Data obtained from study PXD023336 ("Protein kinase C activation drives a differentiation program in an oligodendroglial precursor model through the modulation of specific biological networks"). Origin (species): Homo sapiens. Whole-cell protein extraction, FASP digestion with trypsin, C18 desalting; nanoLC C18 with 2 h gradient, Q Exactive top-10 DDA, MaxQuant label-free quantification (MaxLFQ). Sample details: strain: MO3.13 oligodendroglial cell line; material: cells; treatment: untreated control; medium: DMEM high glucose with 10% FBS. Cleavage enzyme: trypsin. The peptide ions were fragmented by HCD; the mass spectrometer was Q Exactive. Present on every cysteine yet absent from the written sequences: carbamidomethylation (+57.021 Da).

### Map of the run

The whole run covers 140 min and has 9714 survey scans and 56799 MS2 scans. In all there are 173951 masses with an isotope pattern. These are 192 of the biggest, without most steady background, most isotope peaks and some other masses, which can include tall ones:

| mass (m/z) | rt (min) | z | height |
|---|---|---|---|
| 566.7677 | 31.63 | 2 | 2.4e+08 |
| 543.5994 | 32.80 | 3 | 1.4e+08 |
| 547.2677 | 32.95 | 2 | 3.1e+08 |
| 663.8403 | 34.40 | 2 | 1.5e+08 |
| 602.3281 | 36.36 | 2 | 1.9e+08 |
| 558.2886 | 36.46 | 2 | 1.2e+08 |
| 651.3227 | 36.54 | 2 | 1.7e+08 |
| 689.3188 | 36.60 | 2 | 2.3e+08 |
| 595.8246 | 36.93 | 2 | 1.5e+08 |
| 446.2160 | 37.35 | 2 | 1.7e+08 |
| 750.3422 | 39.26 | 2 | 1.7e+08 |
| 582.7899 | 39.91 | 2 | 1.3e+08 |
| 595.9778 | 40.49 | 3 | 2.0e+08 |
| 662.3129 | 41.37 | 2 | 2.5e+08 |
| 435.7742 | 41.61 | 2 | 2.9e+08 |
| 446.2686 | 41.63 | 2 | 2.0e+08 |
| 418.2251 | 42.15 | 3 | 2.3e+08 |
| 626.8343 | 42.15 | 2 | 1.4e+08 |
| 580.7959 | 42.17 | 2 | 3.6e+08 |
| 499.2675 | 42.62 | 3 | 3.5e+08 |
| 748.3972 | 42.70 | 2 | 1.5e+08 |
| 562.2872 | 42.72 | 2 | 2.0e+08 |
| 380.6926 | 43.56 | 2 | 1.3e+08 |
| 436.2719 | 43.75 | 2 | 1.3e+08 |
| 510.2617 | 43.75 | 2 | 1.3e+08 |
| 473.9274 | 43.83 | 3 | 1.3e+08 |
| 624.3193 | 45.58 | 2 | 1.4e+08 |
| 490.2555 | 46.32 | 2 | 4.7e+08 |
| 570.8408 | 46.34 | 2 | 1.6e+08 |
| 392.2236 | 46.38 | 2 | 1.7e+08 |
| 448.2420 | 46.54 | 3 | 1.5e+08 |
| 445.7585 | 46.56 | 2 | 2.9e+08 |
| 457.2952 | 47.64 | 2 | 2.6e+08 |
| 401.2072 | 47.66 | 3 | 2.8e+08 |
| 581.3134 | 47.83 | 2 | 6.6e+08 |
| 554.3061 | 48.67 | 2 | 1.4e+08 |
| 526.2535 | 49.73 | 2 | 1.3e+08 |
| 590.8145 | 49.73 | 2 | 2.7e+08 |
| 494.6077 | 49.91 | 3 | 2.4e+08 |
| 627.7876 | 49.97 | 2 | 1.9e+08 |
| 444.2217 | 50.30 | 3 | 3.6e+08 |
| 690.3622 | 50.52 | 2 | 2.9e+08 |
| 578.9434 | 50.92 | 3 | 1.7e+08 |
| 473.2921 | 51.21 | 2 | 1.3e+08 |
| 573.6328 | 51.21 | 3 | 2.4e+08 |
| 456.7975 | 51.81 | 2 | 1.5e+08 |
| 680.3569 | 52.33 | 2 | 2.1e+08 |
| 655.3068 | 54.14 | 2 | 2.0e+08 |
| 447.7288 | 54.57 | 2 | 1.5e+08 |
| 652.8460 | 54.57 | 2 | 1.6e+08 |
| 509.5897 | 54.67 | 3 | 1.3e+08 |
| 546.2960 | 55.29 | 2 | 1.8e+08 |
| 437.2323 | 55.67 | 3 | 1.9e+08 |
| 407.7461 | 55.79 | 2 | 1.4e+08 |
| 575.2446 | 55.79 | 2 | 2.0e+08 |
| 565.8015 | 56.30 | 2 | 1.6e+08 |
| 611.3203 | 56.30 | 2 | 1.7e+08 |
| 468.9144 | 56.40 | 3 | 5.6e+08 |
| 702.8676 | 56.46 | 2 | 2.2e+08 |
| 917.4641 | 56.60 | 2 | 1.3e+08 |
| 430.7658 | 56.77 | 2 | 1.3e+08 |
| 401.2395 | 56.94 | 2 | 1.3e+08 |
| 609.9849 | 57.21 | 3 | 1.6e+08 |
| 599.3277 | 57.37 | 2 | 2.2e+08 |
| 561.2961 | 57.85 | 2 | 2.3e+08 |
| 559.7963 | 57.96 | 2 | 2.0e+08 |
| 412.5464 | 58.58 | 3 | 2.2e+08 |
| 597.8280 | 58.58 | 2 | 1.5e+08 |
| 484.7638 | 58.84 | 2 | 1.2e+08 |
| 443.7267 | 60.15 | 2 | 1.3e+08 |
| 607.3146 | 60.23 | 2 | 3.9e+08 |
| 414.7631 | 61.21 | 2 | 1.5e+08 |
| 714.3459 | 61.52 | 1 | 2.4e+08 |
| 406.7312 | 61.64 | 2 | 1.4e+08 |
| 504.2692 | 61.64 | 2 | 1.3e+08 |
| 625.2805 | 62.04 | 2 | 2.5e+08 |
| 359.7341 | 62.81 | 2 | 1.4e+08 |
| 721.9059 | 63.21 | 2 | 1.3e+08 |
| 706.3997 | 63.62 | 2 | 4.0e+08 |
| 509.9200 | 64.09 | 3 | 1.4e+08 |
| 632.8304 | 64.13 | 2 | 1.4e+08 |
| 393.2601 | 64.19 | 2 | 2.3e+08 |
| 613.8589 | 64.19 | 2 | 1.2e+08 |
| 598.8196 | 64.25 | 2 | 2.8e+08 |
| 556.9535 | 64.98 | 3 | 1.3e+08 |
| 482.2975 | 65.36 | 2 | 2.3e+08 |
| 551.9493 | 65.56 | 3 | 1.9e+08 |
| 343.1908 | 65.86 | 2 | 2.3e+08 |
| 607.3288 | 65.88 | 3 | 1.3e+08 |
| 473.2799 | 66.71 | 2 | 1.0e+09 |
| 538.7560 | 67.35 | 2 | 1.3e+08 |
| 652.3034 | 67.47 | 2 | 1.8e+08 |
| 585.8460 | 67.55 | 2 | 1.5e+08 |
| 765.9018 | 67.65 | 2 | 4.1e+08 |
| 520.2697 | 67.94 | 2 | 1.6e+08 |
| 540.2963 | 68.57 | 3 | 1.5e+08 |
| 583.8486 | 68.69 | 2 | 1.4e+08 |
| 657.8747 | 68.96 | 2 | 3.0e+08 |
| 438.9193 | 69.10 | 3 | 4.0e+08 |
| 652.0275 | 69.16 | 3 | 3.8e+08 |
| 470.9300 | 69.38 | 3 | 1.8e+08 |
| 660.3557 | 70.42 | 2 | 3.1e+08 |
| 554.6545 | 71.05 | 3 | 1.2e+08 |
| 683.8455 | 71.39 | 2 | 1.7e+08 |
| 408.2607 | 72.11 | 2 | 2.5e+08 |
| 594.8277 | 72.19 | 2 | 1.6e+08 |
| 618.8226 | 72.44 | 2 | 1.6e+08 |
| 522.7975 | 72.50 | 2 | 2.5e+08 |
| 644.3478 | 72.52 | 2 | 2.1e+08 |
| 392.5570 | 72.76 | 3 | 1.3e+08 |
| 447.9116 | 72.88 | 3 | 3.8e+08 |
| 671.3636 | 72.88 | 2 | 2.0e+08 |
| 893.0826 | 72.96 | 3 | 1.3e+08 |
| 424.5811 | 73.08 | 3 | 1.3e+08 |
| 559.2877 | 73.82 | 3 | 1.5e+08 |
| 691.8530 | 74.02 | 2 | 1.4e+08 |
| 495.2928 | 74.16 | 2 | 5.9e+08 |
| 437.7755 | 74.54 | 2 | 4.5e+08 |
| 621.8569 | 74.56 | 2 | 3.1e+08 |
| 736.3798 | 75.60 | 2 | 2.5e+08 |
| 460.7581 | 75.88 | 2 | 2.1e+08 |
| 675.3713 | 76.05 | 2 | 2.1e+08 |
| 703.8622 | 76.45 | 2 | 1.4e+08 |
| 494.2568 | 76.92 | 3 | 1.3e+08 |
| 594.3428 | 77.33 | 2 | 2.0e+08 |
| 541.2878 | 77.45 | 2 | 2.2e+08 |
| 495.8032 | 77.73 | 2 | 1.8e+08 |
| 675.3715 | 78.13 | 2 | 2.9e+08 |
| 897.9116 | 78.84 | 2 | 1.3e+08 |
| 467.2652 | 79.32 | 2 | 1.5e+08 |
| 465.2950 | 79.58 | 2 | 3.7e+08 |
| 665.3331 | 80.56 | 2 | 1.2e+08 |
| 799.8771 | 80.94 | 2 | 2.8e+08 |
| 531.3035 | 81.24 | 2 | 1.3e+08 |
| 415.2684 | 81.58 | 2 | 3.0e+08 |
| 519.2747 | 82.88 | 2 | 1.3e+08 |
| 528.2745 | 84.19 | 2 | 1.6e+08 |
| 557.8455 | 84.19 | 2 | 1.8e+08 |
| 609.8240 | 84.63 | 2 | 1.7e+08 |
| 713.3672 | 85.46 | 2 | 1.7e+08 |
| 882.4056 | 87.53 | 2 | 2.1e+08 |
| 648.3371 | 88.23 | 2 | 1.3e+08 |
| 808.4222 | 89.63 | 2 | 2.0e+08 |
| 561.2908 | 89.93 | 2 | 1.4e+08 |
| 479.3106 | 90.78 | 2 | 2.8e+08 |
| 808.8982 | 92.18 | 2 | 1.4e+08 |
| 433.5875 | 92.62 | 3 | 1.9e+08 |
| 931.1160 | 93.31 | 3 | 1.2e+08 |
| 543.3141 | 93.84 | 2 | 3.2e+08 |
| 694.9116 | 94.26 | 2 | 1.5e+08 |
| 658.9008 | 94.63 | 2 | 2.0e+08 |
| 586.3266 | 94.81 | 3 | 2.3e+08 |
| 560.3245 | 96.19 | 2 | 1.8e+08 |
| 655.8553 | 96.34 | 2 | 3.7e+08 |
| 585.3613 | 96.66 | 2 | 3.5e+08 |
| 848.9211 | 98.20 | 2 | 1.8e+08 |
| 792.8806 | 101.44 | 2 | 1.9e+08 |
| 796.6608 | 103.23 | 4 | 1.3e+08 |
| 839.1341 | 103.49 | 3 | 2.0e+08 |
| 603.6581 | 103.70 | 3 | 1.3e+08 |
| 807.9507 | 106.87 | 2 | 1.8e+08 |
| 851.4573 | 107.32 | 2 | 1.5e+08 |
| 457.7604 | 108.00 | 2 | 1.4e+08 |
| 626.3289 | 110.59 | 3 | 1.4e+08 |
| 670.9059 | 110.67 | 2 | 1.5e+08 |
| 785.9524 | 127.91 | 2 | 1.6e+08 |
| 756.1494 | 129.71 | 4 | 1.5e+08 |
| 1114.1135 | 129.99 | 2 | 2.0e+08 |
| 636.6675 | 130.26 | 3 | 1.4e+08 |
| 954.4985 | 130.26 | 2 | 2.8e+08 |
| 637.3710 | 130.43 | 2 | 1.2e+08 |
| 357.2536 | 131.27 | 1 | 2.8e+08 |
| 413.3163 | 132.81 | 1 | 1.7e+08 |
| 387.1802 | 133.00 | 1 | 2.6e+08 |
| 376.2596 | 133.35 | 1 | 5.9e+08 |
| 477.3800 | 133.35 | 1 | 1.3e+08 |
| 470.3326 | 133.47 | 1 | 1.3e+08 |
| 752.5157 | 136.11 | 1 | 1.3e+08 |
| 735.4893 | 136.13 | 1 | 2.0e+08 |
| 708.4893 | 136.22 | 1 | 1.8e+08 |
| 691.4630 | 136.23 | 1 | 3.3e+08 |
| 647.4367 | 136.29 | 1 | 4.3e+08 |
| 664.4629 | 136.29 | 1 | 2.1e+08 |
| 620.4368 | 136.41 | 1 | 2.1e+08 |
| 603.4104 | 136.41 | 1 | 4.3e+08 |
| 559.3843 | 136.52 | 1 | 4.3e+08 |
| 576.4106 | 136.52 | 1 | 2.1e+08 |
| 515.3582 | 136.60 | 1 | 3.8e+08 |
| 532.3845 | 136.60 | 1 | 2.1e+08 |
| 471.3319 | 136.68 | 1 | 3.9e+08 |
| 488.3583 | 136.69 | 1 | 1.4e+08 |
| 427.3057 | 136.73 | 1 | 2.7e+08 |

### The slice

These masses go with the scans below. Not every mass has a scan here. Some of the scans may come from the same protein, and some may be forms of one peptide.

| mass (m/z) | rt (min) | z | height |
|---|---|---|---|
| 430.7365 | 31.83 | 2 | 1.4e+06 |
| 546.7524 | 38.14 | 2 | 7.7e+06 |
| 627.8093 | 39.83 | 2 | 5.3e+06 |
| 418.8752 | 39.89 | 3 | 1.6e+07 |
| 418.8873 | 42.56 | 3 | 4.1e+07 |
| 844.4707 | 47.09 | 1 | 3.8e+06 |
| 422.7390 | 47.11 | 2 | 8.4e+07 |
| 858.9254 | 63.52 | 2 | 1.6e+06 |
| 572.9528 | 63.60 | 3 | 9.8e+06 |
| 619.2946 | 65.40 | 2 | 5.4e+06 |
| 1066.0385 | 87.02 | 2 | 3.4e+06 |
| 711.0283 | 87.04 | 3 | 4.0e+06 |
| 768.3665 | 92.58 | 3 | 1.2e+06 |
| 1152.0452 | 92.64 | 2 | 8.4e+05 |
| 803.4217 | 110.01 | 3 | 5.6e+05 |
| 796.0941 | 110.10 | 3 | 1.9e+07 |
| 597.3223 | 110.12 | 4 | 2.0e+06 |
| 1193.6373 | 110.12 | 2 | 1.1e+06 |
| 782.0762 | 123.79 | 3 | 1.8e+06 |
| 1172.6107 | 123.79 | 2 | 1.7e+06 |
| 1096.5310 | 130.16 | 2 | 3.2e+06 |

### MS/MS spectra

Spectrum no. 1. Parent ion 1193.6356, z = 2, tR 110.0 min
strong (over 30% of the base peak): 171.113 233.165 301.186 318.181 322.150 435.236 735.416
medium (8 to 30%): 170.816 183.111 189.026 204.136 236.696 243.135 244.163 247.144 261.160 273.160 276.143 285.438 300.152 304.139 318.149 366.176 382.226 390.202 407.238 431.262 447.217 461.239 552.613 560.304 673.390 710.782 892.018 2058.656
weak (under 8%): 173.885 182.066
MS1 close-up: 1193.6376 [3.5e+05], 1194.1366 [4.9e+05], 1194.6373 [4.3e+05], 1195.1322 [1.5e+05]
Call: AVFIELADTVNYTTLPSHIPGK
P(correct): 90%
From: Paraneoplastic antigen-like protein 5 (PNMA5, Q96PV4)
Fragment annotation: 301.19: y3, 318.18: b3, 435.24: LPSH internal, 735.42: y7, 322.15: PSH internal, 171.11: b2, 390.20: FIE internal, 560.30: b5, 673.39: b6, 304.14: PSH-18 internal, 300.15: LAD internal, 431.26: b4, 204.14: y2

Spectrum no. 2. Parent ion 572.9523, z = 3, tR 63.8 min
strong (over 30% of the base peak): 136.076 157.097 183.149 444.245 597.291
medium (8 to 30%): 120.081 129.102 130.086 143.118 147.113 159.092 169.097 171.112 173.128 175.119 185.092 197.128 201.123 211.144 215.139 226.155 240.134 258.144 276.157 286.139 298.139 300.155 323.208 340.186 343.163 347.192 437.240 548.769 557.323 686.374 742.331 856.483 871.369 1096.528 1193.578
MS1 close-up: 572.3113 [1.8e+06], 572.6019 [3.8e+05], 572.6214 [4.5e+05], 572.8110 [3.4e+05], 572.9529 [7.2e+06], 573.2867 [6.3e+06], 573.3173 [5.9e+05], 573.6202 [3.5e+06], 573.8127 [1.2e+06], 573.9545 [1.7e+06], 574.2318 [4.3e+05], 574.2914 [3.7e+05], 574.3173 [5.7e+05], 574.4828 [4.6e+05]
Call: SPPLEPPKESMWYR
P(correct): 90%
From: Paraneoplastic antigen-like protein 5 (PNMA5, Q96PV4)
Fragment annotation: 157.10: a2, 597.29: b11^2, 136.08: Imm-Y, 1193.58: b11, 175.12: y1, 1096.53: y8, 742.33: y5, 871.37: y6, 185.09: b2, 548.77: y8^2, 437.24: PPLE internal, 159.09: Imm-W, 340.19: PLE internal, 323.21: PPK internal

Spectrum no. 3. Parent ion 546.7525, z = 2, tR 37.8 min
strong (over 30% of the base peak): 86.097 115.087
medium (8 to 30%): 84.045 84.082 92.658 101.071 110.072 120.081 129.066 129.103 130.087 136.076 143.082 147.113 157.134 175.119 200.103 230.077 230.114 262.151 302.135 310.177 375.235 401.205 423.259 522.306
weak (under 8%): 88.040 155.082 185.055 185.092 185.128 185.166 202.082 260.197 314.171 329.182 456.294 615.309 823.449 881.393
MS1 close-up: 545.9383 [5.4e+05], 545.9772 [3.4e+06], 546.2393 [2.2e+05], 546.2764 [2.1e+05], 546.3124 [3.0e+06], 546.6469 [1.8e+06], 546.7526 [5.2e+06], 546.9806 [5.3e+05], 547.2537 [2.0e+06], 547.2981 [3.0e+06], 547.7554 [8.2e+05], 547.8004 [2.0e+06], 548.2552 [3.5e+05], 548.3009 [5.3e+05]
Call: NPDDEFLSR
P(correct): 99%
From: Paraneoplastic antigen-like protein 5 (PNMA5, Q96PV4)
Fragment annotation: 86.10: Imm-L/I, 175.12: y1, 120.08: Imm-F, 522.31: y4, 262.15: y2, 84.05: Imm-E-18, 375.24: y3, 881.39: y7, 88.04: Imm-D

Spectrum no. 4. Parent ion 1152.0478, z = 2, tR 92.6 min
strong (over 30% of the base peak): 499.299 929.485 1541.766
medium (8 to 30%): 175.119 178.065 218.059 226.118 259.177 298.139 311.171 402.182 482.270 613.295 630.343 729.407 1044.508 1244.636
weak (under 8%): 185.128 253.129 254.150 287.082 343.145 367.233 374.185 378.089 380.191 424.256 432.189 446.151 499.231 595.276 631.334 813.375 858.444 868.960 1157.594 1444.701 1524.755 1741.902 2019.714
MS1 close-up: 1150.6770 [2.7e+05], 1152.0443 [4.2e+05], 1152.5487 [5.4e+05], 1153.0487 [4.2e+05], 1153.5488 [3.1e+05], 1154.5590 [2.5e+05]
Call: ALGCCSLPAESLDAEVMPQVR
P(correct): 99%
From: Paraneoplastic antigen-like protein 5 (PNMA5, Q96PV4)
Fragment annotation: 1541.77: y14, 929.49: y8, 499.30: y4, 1244.64: y11, 482.27: y4-17, 630.34: y5, 729.41: y6, 175.12: y1, 226.12: PQ internal, 1044.51: y9, 218.06: GC internal, 298.14: PAE internal, 402.18: b4, 1444.70: y13, 378.09: GCC internal, 185.13: b2, 1524.76: y14-17, 1157.59: y10, 858.44: y7, 1741.90: y16, 374.19: a4

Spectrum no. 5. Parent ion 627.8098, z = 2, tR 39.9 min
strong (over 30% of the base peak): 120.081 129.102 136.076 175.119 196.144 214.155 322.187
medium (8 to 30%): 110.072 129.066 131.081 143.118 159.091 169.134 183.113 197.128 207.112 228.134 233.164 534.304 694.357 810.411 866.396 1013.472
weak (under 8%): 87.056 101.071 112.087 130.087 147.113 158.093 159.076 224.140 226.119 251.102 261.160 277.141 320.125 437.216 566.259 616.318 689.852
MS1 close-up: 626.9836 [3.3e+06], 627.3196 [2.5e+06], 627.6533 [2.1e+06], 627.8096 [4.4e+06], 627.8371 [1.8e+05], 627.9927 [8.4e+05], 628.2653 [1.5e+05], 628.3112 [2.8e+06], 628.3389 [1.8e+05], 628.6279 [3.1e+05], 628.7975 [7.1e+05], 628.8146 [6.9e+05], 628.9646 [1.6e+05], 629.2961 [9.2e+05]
Call: QIFGDKEDFR
P(correct): 99%
From: Paraneoplastic antigen-like protein 5 (PNMA5, Q96PV4)
Fragment annotation: 120.08: Imm-F, 322.19: y2, 175.12: y1, 214.16: a2, 233.16: IF-28 internal, 694.36: y5, 1013.47: y8, 866.40: y7, 224.14: b2-18, 158.09: y1-17, 101.07: a1, 112.09: Imm-R-17, 261.16: IF internal, 320.13: FGD internal, 437.22: y3, 566.26: y4

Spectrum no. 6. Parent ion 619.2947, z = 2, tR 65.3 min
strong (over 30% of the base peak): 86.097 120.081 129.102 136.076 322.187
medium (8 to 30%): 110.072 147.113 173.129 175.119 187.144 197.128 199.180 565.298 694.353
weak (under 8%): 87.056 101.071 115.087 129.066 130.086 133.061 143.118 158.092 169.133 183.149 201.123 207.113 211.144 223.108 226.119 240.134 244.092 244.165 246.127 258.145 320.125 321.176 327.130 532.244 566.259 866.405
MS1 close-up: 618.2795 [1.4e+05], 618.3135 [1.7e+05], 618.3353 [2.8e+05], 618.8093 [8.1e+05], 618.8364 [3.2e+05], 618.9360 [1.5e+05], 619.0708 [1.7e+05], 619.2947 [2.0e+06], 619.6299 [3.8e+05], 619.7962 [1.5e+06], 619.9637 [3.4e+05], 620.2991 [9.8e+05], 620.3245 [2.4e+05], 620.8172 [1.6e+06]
Compared with scan 5, the neutral mass is about 17.03 Da lighter. Shared peaks include scan 5's y1, y2, y4, y5 and y7.
Call: (pyro)-QIFGDKEDFR
P(correct): 99%
From: Paraneoplastic antigen-like protein 5 (PNMA5, Q96PV4)
Fragment annotation: 120.08: Imm-F, 86.10: Imm-L/I, 322.19: y2, 175.12: y1, 197.13: a2, 694.35: y5, 240.13: KE-18 internal, 866.41: y7, 158.09: y1-17, 566.26: y4, 101.07: Imm-Q, 258.15: KE internal, 207.11: b2-18, 320.13: FGD internal, 532.24: b9^2

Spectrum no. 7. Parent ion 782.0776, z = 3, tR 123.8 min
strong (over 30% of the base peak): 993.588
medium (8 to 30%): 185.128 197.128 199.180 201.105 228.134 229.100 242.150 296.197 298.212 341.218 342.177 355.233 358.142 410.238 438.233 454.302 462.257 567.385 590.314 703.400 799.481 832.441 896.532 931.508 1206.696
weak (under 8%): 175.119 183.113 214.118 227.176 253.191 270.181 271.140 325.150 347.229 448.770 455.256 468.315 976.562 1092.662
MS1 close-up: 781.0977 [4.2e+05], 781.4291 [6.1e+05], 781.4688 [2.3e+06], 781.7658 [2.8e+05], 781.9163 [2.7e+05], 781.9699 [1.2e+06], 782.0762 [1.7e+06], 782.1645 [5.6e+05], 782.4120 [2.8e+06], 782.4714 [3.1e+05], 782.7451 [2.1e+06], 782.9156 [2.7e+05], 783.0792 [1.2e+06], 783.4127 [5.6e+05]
Call: ALLIVGIPMECSEVEIQDTVK
P(correct): 90%
From: Paraneoplastic antigen-like protein 5 (PNMA5, Q96PV4)
Fragment annotation: 298.21: b3, 185.13: b2, 832.44: y7, 358.14: PME internal, 703.40: y6, 931.51: y8, 590.31: y5, 567.39: b6, 462.26: y4, 270.18: IVG internal, 347.23: y3
Probable second peptide in the scan: GALINVPPPFLGLPR/2 at m/z 780.97, with 175.12: y1, 242.15: b3, 355.23: b4, 799.48: y7, 896.53: y8, 993.59: y9, 1092.66: y10, 1206.70: y11

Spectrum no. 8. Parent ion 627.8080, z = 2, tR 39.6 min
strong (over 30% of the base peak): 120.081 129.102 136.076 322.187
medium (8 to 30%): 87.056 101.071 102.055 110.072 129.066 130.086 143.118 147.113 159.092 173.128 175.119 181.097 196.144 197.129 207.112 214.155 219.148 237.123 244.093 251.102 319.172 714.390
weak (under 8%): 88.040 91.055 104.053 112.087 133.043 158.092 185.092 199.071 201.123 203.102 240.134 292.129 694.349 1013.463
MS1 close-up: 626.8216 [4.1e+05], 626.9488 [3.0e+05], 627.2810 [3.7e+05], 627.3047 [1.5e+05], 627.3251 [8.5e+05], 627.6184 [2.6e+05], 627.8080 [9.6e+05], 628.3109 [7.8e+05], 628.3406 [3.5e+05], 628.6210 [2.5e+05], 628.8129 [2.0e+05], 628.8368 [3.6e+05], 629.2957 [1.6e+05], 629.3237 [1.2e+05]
Same precursor as scan 5 and at about the same time. The peaks in common include that scan's y1, y2, y5 and y8.
Call: QIFGDKEDFR
P(correct): 90%
From: Paraneoplastic antigen-like protein 5 (PNMA5, Q96PV4)
Fragment annotation: 120.08: Imm-F, 322.19: y2, 175.12: y1, 214.16: a2, 101.07: a1, 102.06: Imm-E, 158.09: y1-17, 1013.46: y8, 694.35: y5, 88.04: Imm-D, 112.09: Imm-R-17

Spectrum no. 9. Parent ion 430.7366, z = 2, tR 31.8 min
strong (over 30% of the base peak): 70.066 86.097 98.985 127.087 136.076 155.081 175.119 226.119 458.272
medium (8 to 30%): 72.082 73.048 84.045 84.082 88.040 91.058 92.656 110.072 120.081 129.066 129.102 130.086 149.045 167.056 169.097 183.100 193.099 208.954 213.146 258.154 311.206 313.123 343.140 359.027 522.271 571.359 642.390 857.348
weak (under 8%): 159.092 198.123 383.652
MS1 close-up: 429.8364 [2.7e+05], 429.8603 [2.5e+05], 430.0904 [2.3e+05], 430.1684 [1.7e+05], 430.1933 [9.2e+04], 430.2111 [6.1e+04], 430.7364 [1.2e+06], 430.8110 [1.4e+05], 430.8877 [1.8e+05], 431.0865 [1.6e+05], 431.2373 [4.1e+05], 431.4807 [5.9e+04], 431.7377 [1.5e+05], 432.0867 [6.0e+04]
Call: GPALSIM(ox)R
P(correct): 90%
From: Paraneoplastic antigen-like protein 5 (PNMA5, Q96PV4)
Fragment annotation: 127.09: a2, 70.07: Imm-P, 155.08: b2, 226.12: b3, 175.12: y1, 86.10: Imm-L/I, 458.27: y4-64, 571.36: y5-64, 169.10: PA internal, 522.27: y4, 642.39: y6-64, 258.15: y2-64, 198.12: a3

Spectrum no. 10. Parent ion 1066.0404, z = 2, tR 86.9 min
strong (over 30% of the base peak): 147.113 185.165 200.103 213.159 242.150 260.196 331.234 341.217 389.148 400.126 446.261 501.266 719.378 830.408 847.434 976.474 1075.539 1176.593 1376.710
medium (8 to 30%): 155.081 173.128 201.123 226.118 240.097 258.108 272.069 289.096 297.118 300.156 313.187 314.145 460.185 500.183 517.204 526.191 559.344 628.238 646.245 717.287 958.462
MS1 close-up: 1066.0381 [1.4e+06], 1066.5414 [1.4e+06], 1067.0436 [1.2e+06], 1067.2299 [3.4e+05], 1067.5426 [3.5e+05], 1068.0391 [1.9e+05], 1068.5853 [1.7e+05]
Call: VLQANNDSITVEQCLDALK
P(correct): 99%
From: Paraneoplastic antigen-like protein 5 (PNMA5, Q96PV4)
Fragment annotation: 1176.59: y10, 976.47: y8, 185.17: a2, 242.15: LQ internal, 341.22: b3, 719.38: y6, 213.16: b2, 389.15: CLD internal, 1075.54: y9, 847.43: y7, 446.26: y4, 1376.71: y12, 331.23: y3, 830.41: y7-17, 147.11: y1, 200.10: QA internal, 260.20: y2, 559.34: y5, 240.10: EQ-18 internal, 314.15: QAN internal, 460.19: CLDA internal, 258.11: EQ internal, 313.19: LQA internal, 958.46: y8-18, 517.20: VEQC internal, 201.12: SI internal, 289.10: QC internal, 173.13: SI-28 internal, 300.16: LDA internal

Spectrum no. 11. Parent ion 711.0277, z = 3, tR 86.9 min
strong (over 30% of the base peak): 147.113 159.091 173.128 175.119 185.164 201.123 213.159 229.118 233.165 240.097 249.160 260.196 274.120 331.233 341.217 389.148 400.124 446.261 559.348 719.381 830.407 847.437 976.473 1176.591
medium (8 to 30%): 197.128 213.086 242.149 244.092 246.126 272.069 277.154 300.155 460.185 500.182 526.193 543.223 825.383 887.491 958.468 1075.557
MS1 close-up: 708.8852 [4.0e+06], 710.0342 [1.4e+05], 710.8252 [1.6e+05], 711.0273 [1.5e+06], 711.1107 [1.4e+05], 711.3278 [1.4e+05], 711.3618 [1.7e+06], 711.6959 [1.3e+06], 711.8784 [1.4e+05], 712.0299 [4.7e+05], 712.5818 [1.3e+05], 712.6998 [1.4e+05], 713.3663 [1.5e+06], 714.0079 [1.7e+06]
Same neutral mass as scan 10, at another charge and at about the same time. Shared peaks include that scan's y3, y4, y5, y6, y7, y8, y9 and y10.
Call: VLQANNDSITVEQCLDALK
P(correct): 99%
From: Paraneoplastic antigen-like protein 5 (PNMA5, Q96PV4)
Fragment annotation: 185.16: a2, 173.13: SI-28 internal, 976.47: y8, 446.26: y4, 389.15: CLD internal, 147.11: y1, 201.12: SI internal, 719.38: y6, 331.23: y3, 341.22: b3, 260.20: y2, 213.16: b2, 847.44: y7, 830.41: y7-17, 559.35: y5, 1176.59: y10, 274.12: CL internal, 229.12: VE internal, 460.19: CLDA internal, 825.38: b8-17, 958.47: y8-18, 242.15: LQ internal, 300.16: LDA internal, 246.13: CL-28 internal, 1075.56: y9

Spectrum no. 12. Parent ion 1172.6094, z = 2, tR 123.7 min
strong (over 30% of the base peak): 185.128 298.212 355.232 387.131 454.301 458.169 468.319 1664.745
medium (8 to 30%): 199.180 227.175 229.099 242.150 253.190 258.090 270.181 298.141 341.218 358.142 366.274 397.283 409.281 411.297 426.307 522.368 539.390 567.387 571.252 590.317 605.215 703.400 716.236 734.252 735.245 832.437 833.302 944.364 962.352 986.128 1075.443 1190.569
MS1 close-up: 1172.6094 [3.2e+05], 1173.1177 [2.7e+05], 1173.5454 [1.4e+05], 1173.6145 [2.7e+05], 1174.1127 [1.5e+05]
The same neutral mass as scan 7, in a different charge state and at about the same time. Shared peaks include scan 7's b2, b3, b6, y5, y6 and y7.
Call: ALLIVGIPMECSEVEIQDTVK
P(correct): 90%
From: Paraneoplastic antigen-like protein 5 (PNMA5, Q96PV4)
Fragment annotation: 298.21: b3, 185.13: b2, 1664.75: y14, 567.39: b6, 539.39: a6, 270.18: IVG internal, 703.40: y6, 590.32: y5, 734.25: PMECSE internal, 832.44: y7, 358.14: PME internal, 411.30: b4

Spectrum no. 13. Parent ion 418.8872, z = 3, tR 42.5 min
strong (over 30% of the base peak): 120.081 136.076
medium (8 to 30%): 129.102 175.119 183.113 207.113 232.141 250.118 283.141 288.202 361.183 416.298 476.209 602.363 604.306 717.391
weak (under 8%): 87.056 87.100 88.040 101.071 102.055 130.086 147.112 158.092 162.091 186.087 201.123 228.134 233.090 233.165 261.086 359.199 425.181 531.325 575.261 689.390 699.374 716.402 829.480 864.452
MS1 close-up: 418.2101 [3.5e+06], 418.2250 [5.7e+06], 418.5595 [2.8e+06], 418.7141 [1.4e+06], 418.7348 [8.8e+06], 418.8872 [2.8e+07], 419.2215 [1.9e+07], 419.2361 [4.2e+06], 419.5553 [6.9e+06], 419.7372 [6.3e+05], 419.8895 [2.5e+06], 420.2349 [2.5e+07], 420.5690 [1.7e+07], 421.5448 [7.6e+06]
Call: LNYFLKDEGR
P(correct): 99%
From: Paraneoplastic antigen-like protein 5 (PNMA5, Q96PV4)
Fragment annotation: 120.08: Imm-F, 136.08: Imm-Y, 361.18: y3, 232.14: y2, 175.12: y1, 476.21: y4, 717.39: y6, 604.31: y5, 864.45: y7, 87.06: Imm-N, 425.18: NYF internal, 158.09: y1-17, 228.13: b2, 359.20: y6^2, 699.37: y6-18, 88.04: Imm-D, 102.06: Imm-E

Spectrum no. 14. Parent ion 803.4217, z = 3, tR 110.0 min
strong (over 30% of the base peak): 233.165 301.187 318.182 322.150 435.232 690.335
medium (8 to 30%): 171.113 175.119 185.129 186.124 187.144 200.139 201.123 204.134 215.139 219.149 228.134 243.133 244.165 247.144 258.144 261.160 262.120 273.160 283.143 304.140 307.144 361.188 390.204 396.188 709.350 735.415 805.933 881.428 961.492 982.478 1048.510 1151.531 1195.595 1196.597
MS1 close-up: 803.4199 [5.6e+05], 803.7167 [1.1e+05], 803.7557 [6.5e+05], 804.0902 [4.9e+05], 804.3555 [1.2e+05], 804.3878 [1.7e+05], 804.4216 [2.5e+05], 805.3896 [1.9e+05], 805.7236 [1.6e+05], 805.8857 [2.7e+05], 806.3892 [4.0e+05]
Call: AVFIELADTVNYTTLPSHIPGK with a sodium ion in place of a proton (+21.982 Da); the site is not settled
P(correct): 40%
Other contenders: other (60%)
From: Paraneoplastic antigen-like protein 5 (PNMA5, Q96PV4), if the peptide is right
Fragment annotation: 301.19: y3, 435.23: LPSH internal, 318.18: b3, 322.15: PSH internal, 735.42: y7, 204.13: y2, 171.11: b2, 186.12: y2-18, 1196.60: b11+i, 982.48: b9, 1195.60: b11, 304.14: PSH-18 internal

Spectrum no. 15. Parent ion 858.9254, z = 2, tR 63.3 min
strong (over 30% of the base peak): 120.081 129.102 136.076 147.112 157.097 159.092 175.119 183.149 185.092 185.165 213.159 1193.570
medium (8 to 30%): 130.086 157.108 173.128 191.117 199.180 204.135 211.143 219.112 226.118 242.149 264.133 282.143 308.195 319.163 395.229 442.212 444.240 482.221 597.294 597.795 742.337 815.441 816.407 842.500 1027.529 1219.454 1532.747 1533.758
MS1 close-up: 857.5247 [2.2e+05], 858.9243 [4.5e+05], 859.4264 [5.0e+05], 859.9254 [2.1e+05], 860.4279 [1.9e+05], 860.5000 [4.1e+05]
The same neutral mass as scan 2, in a different charge state and at about the same time. The peaks in common include that scan's b2, b11, b11^2, y1 and y5.
Call: SPPLEPPKESMWYR
P(correct): 90%
From: Paraneoplastic antigen-like protein 5 (PNMA5, Q96PV4)
Fragment annotation: 1193.57: b11, 157.10: a2, 136.08: Imm-Y, 175.12: y1, 185.09: b2, 159.09: Imm-W, 183.15: PL-28 internal, 597.80: b11^2+i, 282.14: b3, 597.29: b11^2, 742.34: y5, 264.13: b3-18, 1533.76: y12+i, 1532.75: y12, 395.23: b4, 211.14: PL internal, 308.20: PPL internal, 157.11: y1-18

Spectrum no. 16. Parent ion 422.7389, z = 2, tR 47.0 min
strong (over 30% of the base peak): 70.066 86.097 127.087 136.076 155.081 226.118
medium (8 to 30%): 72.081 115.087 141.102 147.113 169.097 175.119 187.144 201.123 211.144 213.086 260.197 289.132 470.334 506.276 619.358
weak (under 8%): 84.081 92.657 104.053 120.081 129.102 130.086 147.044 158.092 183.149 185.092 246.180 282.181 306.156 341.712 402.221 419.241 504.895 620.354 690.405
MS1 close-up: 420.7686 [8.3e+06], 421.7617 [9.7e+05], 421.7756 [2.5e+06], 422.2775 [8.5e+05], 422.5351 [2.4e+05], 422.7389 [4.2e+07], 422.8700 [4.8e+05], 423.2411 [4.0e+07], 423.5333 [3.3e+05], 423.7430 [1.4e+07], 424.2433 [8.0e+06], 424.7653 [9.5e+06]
Against scan 9, the neutral mass is about 16.00 Da lighter. Recurring here: that scan's b2, b3 and y1. Shifted by that mass: scan 9's y4 to 506.28.
Call: GPALSIMR
P(correct): 99%
From: Paraneoplastic antigen-like protein 5 (PNMA5, Q96PV4)
Fragment annotation: 70.07: Imm-P, 127.09: a2, 155.08: b2, 86.10: Imm-L/I, 226.12: b3, 175.12: y1, 506.28: y4, 169.10: PA internal, 289.13: y2-17, 619.36: y5, 201.12: LS internal, 141.10: PA-28 internal, 158.09: y1-17, 306.16: y2, 419.24: y3, 690.41: y6, 282.18: PAL internal, 104.05: Imm-M, 402.22: y3-17

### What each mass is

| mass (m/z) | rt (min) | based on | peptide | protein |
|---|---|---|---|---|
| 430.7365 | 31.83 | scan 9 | GPALSIM(ox)R | PNMA5 |
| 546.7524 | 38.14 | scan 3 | NPDDEFLSR | PNMA5 |
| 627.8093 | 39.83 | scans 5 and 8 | QIFGDKEDFR | PNMA5 |
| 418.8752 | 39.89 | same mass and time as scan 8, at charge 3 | QIFGDKEDFR | PNMA5 |
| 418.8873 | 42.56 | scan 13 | LNYFLKDEGR | PNMA5 |
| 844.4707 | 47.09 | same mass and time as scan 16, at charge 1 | GPALSIMR | PNMA5 |
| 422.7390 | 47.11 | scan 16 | GPALSIMR | PNMA5 |
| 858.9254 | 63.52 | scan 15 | SPPLEPPKESMWYR | PNMA5 |
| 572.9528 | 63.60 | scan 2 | SPPLEPPKESMWYR | PNMA5 |
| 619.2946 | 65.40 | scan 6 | (pyro)-QIFGDKEDFR | PNMA5 |
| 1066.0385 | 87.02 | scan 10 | VLQANNDSITVEQCLDALK | PNMA5 |
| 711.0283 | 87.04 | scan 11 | VLQANNDSITVEQCLDALK | PNMA5 |
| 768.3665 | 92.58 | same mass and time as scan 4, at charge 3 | ALGCCSLPAESLDAEVMPQVR | PNMA5 |
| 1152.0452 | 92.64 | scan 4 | ALGCCSLPAESLDAEVMPQVR | PNMA5 |
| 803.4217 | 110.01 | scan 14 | AVFIELADTVNYTTLPSHIPGK plus a sodium ion in place of a proton (+21.982 Da), site not determined (only a guess) | PNMA5, if the peptide is right |
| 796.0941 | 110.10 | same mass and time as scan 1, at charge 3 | AVFIELADTVNYTTLPSHIPGK | PNMA5 |
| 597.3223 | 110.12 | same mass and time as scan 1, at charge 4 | AVFIELADTVNYTTLPSHIPGK | PNMA5 |
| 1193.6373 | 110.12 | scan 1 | AVFIELADTVNYTTLPSHIPGK | PNMA5 |
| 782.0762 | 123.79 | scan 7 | ALLIVGIPMECSEVEIQDTVK | PNMA5 |
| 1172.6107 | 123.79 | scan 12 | ALLIVGIPMECSEVEIQDTVK | PNMA5 |
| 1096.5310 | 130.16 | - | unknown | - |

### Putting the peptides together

- Scans 1, 2, 3, 4, 5, 6, 7, 8, 9, 10, 11, 12, 13, 15 and 16: 9 peptides of Paraneoplastic antigen-like protein 5 (PNMA5, Q96PV4). These scans cover residues 20-40, 64-85, 97-115, 123-157 and 206-242 of its 448 residues. Scan 14 may belong here too.